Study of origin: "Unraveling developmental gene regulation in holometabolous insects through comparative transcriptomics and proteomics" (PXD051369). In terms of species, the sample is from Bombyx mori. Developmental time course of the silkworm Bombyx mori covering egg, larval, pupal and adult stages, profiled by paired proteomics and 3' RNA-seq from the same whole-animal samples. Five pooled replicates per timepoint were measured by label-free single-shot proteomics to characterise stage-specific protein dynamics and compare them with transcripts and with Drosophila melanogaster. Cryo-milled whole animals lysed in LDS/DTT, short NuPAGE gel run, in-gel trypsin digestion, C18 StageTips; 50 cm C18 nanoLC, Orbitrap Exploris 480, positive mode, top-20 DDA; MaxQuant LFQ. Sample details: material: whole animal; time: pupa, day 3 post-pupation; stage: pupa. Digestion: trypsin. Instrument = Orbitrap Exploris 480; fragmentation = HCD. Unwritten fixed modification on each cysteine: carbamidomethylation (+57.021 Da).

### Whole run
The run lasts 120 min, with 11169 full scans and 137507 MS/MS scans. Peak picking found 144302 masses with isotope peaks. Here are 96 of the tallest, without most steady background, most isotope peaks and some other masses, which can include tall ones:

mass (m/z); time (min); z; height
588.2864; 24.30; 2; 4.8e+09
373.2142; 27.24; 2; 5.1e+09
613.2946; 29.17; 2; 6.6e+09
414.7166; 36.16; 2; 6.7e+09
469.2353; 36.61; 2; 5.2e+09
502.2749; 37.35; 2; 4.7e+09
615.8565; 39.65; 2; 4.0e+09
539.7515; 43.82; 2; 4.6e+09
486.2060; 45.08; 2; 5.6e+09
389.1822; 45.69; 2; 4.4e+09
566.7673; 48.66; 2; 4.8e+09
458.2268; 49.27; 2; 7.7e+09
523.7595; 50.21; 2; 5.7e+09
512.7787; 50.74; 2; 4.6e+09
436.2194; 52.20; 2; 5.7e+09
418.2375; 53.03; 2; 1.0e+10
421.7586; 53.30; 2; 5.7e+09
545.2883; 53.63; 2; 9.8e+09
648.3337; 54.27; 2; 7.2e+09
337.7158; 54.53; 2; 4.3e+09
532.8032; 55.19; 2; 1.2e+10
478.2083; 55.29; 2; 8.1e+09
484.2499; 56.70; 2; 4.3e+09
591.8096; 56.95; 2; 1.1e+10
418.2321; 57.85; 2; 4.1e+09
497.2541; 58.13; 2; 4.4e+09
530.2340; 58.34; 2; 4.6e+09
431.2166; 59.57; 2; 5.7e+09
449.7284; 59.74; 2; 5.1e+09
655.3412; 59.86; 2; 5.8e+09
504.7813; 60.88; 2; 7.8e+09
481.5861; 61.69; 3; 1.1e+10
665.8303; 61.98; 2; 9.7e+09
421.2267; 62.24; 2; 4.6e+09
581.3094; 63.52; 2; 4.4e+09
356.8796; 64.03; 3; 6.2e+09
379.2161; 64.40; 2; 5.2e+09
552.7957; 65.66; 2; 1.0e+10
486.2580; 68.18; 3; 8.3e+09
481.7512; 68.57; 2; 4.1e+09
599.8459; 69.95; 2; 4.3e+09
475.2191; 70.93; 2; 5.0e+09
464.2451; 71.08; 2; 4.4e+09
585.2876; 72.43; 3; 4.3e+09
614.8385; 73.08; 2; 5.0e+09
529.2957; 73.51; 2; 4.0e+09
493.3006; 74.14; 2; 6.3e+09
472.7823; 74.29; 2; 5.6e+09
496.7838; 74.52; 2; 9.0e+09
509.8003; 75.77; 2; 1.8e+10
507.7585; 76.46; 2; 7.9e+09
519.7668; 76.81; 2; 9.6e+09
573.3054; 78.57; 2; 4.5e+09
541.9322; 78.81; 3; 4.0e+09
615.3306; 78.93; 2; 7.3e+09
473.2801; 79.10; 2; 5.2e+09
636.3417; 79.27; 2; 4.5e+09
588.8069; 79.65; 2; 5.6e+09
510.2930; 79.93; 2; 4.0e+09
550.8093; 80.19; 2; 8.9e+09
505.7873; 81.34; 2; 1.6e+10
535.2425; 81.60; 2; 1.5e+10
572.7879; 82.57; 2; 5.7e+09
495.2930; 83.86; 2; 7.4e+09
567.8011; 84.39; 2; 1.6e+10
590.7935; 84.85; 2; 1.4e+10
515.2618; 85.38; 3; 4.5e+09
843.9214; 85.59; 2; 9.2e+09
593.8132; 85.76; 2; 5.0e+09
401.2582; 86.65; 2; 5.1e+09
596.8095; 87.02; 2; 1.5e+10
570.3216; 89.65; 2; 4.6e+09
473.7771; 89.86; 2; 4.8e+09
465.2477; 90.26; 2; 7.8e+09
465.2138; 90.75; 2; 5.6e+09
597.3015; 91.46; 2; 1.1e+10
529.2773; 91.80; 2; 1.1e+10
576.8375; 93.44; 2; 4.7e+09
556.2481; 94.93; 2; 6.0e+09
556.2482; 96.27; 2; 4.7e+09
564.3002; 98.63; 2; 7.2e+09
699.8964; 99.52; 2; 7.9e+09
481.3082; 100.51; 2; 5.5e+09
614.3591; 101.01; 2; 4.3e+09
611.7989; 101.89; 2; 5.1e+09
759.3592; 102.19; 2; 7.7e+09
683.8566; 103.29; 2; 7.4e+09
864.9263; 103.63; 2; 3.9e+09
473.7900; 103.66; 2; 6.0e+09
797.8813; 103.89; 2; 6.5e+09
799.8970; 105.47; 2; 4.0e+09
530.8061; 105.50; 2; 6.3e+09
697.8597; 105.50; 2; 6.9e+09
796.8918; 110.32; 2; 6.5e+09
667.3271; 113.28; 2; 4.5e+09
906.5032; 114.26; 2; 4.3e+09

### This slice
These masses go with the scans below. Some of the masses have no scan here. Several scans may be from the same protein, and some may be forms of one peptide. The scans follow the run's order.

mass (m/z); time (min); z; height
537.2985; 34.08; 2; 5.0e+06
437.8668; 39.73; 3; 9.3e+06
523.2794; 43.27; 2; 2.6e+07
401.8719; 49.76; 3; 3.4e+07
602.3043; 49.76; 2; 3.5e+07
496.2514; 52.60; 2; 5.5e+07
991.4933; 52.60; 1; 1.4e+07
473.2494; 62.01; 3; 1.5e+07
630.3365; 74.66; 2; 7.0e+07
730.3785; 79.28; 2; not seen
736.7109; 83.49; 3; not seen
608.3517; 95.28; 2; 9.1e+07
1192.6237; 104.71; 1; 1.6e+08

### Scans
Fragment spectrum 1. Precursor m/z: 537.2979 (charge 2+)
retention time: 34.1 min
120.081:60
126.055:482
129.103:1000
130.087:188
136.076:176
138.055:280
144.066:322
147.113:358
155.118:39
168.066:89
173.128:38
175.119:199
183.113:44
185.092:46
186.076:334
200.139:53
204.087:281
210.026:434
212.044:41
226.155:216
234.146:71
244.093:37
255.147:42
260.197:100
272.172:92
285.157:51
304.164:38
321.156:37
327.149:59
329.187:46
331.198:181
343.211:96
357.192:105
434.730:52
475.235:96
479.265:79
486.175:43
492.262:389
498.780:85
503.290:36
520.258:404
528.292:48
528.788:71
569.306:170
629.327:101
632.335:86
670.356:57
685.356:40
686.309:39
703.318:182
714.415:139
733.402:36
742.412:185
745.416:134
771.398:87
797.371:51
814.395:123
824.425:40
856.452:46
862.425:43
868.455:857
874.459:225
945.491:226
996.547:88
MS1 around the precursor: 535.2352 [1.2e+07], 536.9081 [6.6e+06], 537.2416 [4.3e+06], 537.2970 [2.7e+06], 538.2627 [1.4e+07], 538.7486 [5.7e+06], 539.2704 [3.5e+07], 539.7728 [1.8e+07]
Fragment assignments:
  147.11 y(1)
  260.20 y(2)
  503.29 y(4)
  632.34 y(5)
  745.42 y(6)
  874.46 y(7)
  945.49 y(8)
  200.14 b(2)
  329.19 b(3)
  685.36 b(6)
  814.40 b(7)
  129.10 y(1)-H2O
  130.09 y(1)-NH3
  856.45 y(7)-H2O
  183.11 b(2)-NH3
  797.37 b(7)-NH3
  528.29 parent-H2O++
  528.79 parent-NH3++
Leading candidate: KAELENEIK (99%)
Source protein: Nesprin-1 (A0A8R2LZD3)

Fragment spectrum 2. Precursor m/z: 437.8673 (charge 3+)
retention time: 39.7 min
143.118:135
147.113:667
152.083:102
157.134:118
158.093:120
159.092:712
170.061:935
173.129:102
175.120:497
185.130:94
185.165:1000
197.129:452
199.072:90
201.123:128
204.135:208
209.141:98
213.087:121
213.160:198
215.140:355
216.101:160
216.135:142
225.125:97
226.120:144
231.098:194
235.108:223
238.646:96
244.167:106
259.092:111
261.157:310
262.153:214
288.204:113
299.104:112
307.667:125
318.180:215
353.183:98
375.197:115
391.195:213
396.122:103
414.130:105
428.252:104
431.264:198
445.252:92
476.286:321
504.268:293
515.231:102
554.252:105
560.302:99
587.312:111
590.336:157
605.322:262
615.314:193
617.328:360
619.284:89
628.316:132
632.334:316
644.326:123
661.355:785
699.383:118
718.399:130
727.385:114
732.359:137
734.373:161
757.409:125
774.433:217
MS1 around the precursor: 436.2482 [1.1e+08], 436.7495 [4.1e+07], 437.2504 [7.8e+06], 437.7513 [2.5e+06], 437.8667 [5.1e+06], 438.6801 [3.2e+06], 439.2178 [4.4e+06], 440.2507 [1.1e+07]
Fragment assignments:
  147.11 y(1)
  261.16 y(2)
  476.29 y(4)
  238.65 y(4)++
  605.32 y(5)
  734.37 y(6)
  587.31 y(5)-H2O
  554.25 y(9)-H2O++
  159.09 imm(W)
Leading candidate: WEDFEESKNK (99%)
Source protein: Nesprin-1 (A0A8R2LZD3)

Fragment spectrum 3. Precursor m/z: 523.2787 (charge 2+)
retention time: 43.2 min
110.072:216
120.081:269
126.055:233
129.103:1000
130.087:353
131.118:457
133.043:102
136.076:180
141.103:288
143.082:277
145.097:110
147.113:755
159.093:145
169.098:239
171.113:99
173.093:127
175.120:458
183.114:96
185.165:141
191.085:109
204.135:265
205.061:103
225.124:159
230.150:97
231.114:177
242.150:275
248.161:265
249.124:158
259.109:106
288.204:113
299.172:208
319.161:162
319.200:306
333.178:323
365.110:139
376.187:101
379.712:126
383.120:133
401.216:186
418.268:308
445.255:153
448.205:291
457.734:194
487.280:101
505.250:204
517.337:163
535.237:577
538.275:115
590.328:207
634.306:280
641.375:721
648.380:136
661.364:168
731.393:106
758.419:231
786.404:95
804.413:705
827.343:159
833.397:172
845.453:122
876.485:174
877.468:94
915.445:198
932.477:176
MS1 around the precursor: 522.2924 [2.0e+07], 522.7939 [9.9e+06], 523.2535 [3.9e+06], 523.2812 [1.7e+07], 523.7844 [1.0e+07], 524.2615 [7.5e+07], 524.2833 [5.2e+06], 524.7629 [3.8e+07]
Fragment assignments:
  147.11 y(1)
  333.18 y(3)
  448.21 y(4)
  535.24 y(5)
  634.31 y(6)
  804.41 y(8)
  932.48 y(9)
  242.15 b(2)
  299.17 b(3)
  129.10 y(1)-H2O
  130.09 y(1)-NH3
  786.40 y(8)-H2O
  915.45 y(9)-NH3
  457.73 y(9)-H2O++
  225.12 b(2)-NH3
Leading candidate: IQGLVSN(+0.98)GEK (99%)
Source protein: Nesprin-1 (A0A8R2LZD3)

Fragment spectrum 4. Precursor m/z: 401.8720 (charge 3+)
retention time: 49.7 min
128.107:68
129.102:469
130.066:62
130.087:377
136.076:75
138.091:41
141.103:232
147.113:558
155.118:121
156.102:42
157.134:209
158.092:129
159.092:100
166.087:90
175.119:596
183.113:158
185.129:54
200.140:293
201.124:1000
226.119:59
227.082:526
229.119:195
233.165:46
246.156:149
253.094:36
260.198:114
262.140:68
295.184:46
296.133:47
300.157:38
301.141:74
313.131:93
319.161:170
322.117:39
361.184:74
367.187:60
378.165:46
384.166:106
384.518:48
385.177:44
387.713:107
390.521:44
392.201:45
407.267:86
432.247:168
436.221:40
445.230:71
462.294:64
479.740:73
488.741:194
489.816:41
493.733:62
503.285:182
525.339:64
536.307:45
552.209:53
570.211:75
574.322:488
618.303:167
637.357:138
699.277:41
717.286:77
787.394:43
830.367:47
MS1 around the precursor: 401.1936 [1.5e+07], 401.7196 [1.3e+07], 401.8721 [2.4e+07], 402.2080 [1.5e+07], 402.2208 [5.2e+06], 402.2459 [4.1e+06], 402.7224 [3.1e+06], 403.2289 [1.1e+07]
Fragment assignments:
  147.11 y(1)
  260.20 y(2)
  407.27 y(3)
  536.31 y(4)
  637.36 y(5)
  387.71 y(6)++
  445.23 y(7)++
  488.74 y(8)++
  129.10 y(1)-H2O
  130.09 y(1)-NH3
  436.22 y(7)-H2O++
  479.74 y(8)-H2O++
  200.14 a(2)
  378.17 int(TEF)
Leading candidate: NLSDHTEFIK (99%)
Source protein: Nesprin-1 (A0A8R2LZD3)

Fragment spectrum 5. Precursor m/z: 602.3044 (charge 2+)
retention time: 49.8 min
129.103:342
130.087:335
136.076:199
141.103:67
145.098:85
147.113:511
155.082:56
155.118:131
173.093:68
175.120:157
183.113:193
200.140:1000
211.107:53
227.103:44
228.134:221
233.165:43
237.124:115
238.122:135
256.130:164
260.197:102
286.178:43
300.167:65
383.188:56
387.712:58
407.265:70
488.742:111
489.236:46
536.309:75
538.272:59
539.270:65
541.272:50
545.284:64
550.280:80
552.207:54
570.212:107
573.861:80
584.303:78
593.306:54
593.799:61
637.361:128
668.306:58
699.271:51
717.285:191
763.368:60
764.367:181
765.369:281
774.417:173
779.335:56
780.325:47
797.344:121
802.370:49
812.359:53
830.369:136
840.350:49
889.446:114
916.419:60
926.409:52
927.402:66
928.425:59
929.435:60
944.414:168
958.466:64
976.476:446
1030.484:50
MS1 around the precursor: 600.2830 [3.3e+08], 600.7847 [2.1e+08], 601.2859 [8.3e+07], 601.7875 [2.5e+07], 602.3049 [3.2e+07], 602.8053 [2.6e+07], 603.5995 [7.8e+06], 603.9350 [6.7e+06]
Same neutral mass as scan 4, in a different charge state and at about the same time. Shared peaks include scan 4's y(1), y(2), y(3), y(4), y(5), y(6)++ and y(8)++.
Fragment assignments:
  147.11 y(1)
  260.20 y(2)
  407.27 y(3)
  536.31 y(4)
  637.36 y(5)
  774.42 y(6)
  387.71 y(6)++
  889.45 y(7)
  976.48 y(8)
  488.74 y(8)++
  545.28 y(9)++
  228.13 b(2)
  668.31 b(6)
  797.34 b(7)
  944.41 b(8)
  129.10 y(1)-H2O
  130.09 y(1)-NH3
  958.47 y(8)-H2O
  211.11 b(2)-NH3
  779.34 b(7)-H2O
  780.33 b(7)-NH3
  926.41 b(8)-H2O
  200.14 a(2)
  916.42 a(8)
  593.31 parent-H2O++
Leading candidate: NLSDHTEFIK (99%)
Source protein: Nesprin-1 (A0A8R2LZD3)

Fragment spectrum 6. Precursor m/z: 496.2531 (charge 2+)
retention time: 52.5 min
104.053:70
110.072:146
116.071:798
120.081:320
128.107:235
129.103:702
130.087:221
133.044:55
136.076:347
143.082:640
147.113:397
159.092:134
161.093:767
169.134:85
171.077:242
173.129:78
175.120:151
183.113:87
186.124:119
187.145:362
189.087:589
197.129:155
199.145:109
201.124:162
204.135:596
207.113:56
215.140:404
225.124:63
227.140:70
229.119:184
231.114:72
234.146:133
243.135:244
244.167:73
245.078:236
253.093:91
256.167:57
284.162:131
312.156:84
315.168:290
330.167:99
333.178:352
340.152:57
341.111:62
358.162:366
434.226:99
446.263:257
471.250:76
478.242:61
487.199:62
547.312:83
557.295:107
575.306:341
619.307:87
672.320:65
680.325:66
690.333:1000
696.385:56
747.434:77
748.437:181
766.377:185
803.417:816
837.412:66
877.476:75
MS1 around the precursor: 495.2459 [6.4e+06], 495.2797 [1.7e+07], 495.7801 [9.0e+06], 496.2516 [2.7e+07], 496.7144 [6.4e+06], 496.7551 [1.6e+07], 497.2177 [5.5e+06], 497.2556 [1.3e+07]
Fragment assignments:
  147.11 y(1)
  204.14 y(2)
  333.18 y(3)
  446.26 y(4)
  575.31 y(5)
  690.33 y(6)
  803.42 y(7)
  189.09 b(2)
  129.10 y(1)-H2O
  130.09 y(1)-NH3
  186.12 y(2)-H2O
  315.17 y(3)-H2O
  557.30 y(5)-H2O
  672.32 y(6)-H2O
  171.08 b(2)-H2O
  284.16 b(3)-H2O
  161.09 a(2)
  187.15 int(TL-CO)
  197.13 int(TL-H2O)
  201.12 int(LD-CO)
  215.14 int(TL)
  225.12 int(EL-H2O)
  229.12 int(LD)
  243.14 int(EL)
  245.08 int(DE)
  312.16 int(TLD-H2O)
  330.17 int(TLD)
  340.15 int(LDE-H2O)
  358.16 int(LDE)
  471.25 int(LDEL)
Leading candidate: STLDELEGK (99%)
Source protein: Nesprin-1 (A0A8R2LZD3)

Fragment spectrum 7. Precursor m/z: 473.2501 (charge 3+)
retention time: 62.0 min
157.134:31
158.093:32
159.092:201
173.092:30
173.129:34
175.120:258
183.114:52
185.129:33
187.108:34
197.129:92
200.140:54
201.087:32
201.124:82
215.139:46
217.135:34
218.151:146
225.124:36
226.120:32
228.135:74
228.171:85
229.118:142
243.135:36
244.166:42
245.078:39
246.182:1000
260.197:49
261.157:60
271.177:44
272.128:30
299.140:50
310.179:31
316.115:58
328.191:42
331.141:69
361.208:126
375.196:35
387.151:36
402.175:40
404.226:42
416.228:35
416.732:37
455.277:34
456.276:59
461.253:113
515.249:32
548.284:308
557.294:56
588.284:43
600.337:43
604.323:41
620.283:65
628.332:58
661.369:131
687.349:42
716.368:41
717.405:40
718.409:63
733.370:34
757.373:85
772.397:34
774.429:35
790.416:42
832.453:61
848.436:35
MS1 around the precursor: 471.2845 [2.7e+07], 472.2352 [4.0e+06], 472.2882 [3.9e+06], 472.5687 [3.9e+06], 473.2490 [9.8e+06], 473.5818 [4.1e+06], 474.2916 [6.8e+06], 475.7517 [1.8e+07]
Fragment assignments:
  218.15 y(2)
  404.23 y(3)
  461.25 y(4)
  548.28 y(5)
  661.37 y(6)
  790.42 y(7)
  557.29 b(5)
  628.33 b(6)
  757.37 b(7)
  200.14 y(2)-H2O
  201.12 y(2)-NH3
  772.40 y(7)-H2O
  600.34 a(6)
  316.12 int(DEA)
  331.14 int(SGW)
  387.15 int(DEAA)
  402.18 int(SGWA)
  159.09 imm(W)
Leading candidate: LKDEAAELSGWAK (99%)
Source protein: Nesprin-1 (A0A8R2LZD3)

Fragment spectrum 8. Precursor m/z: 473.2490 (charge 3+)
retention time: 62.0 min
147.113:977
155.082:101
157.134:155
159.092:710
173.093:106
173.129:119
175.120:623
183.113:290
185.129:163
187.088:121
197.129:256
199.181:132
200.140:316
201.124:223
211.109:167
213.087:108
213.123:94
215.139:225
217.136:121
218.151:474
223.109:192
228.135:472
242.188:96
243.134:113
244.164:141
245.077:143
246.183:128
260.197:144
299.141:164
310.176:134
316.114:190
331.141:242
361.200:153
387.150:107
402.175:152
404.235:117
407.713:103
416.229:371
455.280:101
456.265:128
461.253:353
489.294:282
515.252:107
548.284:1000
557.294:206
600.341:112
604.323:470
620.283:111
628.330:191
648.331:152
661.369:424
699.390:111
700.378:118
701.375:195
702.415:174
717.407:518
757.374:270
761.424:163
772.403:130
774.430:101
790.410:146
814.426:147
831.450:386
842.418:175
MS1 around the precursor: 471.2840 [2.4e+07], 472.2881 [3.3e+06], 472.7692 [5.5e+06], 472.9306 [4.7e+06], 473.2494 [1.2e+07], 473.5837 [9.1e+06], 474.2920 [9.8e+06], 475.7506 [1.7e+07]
The same precursor as scan 7 and at about the same time. Recurring here: that scan's b(5), b(6), b(7), y(2), y(4), y(5), y(6) and y(7).
Fragment assignments:
  147.11 y(1)
  218.15 y(2)
  461.25 y(4)
  548.28 y(5)
  661.37 y(6)
  790.41 y(7)
  242.19 b(2)
  557.29 b(5)
  628.33 b(6)
  757.37 b(7)
  200.14 y(2)-H2O
  201.12 y(2)-NH3
  772.40 y(7)-H2O
  600.34 a(6)
  316.11 int(DEA)
  331.14 int(SGW)
  387.15 int(DEAA)
  402.18 int(SGWA)
  159.09 imm(W)
Leading candidate: LKDEAAELSGWAK (99%)
Source protein: Nesprin-1 (A0A8R2LZD3)

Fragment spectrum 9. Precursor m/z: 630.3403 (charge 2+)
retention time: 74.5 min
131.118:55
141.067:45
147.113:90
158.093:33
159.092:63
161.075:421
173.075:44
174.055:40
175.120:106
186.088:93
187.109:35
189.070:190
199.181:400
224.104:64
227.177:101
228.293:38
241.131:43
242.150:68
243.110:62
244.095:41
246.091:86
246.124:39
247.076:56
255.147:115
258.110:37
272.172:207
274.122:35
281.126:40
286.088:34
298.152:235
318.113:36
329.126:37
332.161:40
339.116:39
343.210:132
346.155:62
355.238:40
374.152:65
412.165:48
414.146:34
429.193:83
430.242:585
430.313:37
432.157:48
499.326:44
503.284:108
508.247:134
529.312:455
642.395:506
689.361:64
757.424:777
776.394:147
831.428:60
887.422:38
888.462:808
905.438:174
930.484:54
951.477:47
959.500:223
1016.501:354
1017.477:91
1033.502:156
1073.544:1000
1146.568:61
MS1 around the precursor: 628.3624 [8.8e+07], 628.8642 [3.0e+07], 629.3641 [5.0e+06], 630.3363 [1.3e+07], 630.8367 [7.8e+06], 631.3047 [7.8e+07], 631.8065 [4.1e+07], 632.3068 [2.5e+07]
Fragment assignments:
  147.11 y(1)
  503.28 y(4)
  689.36 y(5)
  776.39 y(6)
  905.44 y(7)
  1033.50 y(8)
  1146.57 y(9)
  227.18 b(2)
  355.24 b(3)
  887.42 y(7)-H2O
  508.25 y(8)-H2O++
  199.18 a(2)
  159.09 imm(W)
Leading candidate: ILQESWDQLK (90%)
Source protein: Nesprin-1 (A0A8R2LZD3)
Likely also present: GMGGAMDLVSAPR, charge 2, m/z 631.31; its peaks: y(1) 175.12, b(2) 189.07, b(3) 246.09, y(2) 272.17, y(3) 343.21, b(5) 374.15, y(4) 430.24, y(5) 529.31, y(6) 642.40, y(7) 757.42, y(8) 888.46, y(9) 959.50, y(11) 1073.54

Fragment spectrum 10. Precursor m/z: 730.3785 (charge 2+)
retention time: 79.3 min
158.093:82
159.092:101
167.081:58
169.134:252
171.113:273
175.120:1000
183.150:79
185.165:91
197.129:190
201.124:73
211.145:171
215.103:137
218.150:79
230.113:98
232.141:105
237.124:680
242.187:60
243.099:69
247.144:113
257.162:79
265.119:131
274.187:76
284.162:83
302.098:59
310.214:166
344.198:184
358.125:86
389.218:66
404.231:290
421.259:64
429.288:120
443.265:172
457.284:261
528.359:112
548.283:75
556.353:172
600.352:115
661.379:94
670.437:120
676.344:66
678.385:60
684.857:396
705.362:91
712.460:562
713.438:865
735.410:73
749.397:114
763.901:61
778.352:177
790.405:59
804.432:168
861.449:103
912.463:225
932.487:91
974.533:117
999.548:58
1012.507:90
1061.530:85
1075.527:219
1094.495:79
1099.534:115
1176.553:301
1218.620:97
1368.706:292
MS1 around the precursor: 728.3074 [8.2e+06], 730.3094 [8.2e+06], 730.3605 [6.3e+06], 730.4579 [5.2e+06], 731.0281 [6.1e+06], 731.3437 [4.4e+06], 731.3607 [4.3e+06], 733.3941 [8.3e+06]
Fragment assignments:
  218.15 y(2)
  404.23 y(3)
  548.28 y(5)
  790.41 y(7)
  861.45 y(8)
  932.49 y(9)
  1061.53 y(10)
  1176.55 y(11)
  912.46 b(8)
  201.12 y(2)-NH3
  159.09 imm(W)
Leading candidate: (+42.01)-LKDEAAELSGWAK (40%)
Source protein: Nesprin-1 (A0A8R2LZD3), if the peptide is right

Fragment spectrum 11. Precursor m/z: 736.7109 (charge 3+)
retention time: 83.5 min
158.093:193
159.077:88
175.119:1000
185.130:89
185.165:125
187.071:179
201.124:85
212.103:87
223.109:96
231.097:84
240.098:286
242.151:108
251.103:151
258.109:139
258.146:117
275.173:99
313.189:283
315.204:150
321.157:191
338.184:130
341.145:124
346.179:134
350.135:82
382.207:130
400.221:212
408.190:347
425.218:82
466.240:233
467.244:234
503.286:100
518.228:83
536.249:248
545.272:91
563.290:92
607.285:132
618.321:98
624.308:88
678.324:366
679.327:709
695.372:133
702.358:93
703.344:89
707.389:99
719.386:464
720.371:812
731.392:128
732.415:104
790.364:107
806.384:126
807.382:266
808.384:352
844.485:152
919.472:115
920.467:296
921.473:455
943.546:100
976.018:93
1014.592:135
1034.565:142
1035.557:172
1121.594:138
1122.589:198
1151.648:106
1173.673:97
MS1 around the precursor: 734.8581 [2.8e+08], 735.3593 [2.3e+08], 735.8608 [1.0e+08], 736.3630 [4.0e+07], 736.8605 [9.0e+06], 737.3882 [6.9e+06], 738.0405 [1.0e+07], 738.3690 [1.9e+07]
Fragment assignments:
  275.17 y(2)
  503.29 y(4)
  618.32 y(5)
  731.39 y(6)
  844.49 y(7)
  943.55 y(8)
  1014.59 y(9)
  1151.65 y(10)
  732.42 y(13)++
  976.02 y(17)++
  258.11 b(2)
  258.15 y(2)-NH3
  240.10 b(2)-H2O
  341.15 b(3)-H2O
Leading candidate: EQTEEQLAQHAVLLDDIQK (90%)
Source protein: Nesprin-1 (A0A8R2LZD3)

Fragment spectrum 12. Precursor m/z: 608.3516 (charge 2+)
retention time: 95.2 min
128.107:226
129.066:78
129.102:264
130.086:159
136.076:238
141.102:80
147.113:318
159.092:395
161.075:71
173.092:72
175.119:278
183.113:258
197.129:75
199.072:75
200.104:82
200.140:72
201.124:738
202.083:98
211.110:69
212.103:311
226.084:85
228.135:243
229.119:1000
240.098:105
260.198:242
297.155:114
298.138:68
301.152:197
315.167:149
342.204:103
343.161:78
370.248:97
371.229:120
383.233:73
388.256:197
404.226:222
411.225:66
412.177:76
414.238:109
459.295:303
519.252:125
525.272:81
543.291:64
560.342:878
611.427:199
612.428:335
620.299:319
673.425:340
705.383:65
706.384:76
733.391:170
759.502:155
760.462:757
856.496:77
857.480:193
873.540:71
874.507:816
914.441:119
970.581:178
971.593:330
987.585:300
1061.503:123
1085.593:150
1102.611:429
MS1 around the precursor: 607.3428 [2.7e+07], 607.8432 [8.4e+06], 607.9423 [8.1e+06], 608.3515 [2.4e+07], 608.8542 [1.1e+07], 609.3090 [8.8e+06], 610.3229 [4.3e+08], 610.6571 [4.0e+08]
Fragment assignments:
  147.11 y(1)
  260.20 y(2)
  388.26 y(3)
  459.30 y(4)
  560.34 y(5)
  673.43 y(6)
  760.46 y(7)
  874.51 y(8)
  987.59 y(9)
  1102.61 y(10)
  229.12 b(2)
  342.20 b(3)
  129.10 y(1)-H2O
  130.09 y(1)-NH3
  370.25 y(3)-H2O
  371.23 y(3)-NH3
  856.50 y(8)-H2O
  857.48 y(8)-NH3
  1085.59 y(10)-NH3
  543.29 y(10)-NH3++
  211.11 b(2)-H2O
  525.27 b(5)-H2O
  201.12 a(2)
  173.09 int(TA)
  200.10 int(AQ)
  200.14 int(LN-CO)
  202.08 int(NS)
  228.14 int(LN)
  297.16 int(LNS-H2O)
  301.15 int(TAQ)
  315.17 int(LNS)
  343.16 int(DLN)
  414.24 int(ITAQ)
Leading candidate: IDLNSITAQLK (99%)
Source protein: Nesprin-1 (A0A8R2LZD3)
Likely also present: GMWEEAEQQLTDAASR, charge 3, m/z 607.94; its peaks: y(1) 175.12, y(4) 404.23, y(5) 519.25, y(6) 620.30, y(7) 733.39

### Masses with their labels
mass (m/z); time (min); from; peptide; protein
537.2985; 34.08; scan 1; KAELENEIK; Nesprin-1 (A0A8R2LZD3)
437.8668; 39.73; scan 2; WEDFEESKNK; Nesprin-1 (A0A8R2LZD3)
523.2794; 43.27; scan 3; IQGLVSN(+0.98)GEK; Nesprin-1 (A0A8R2LZD3)
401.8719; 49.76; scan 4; NLSDHTEFIK; Nesprin-1 (A0A8R2LZD3)
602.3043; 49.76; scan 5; NLSDHTEFIK; Nesprin-1 (A0A8R2LZD3)
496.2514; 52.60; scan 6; STLDELEGK; Nesprin-1 (A0A8R2LZD3)
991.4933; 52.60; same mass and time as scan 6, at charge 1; STLDELEGK; Nesprin-1 (A0A8R2LZD3)
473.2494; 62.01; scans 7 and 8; LKDEAAELSGWAK; Nesprin-1 (A0A8R2LZD3)
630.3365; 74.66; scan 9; ILQESWDQLK; Nesprin-1 (A0A8R2LZD3)
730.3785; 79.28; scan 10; (+42.01)-LKDEAAELSGWAK (only a guess); Nesprin-1 (A0A8R2LZD3), if the peptide is right
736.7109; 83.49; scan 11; EQTEEQLAQHAVLLDDIQK; Nesprin-1 (A0A8R2LZD3)
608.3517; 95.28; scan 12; IDLNSITAQLK; Nesprin-1 (A0A8R2LZD3)
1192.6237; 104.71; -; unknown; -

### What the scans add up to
- Scans 1, 2, 3, 4, 5, 6, 7, 8, 9, 11 and 12: 9 peptides of Nesprin-1 (A0A8R2LZD3). These scans cover residues 5781-5800, 5877-5897, 5903-5912, 5961-5973, 5999-6007, 6042-6060 and 6063-6071 of its 16957 residues. Scan 10 may belong here too.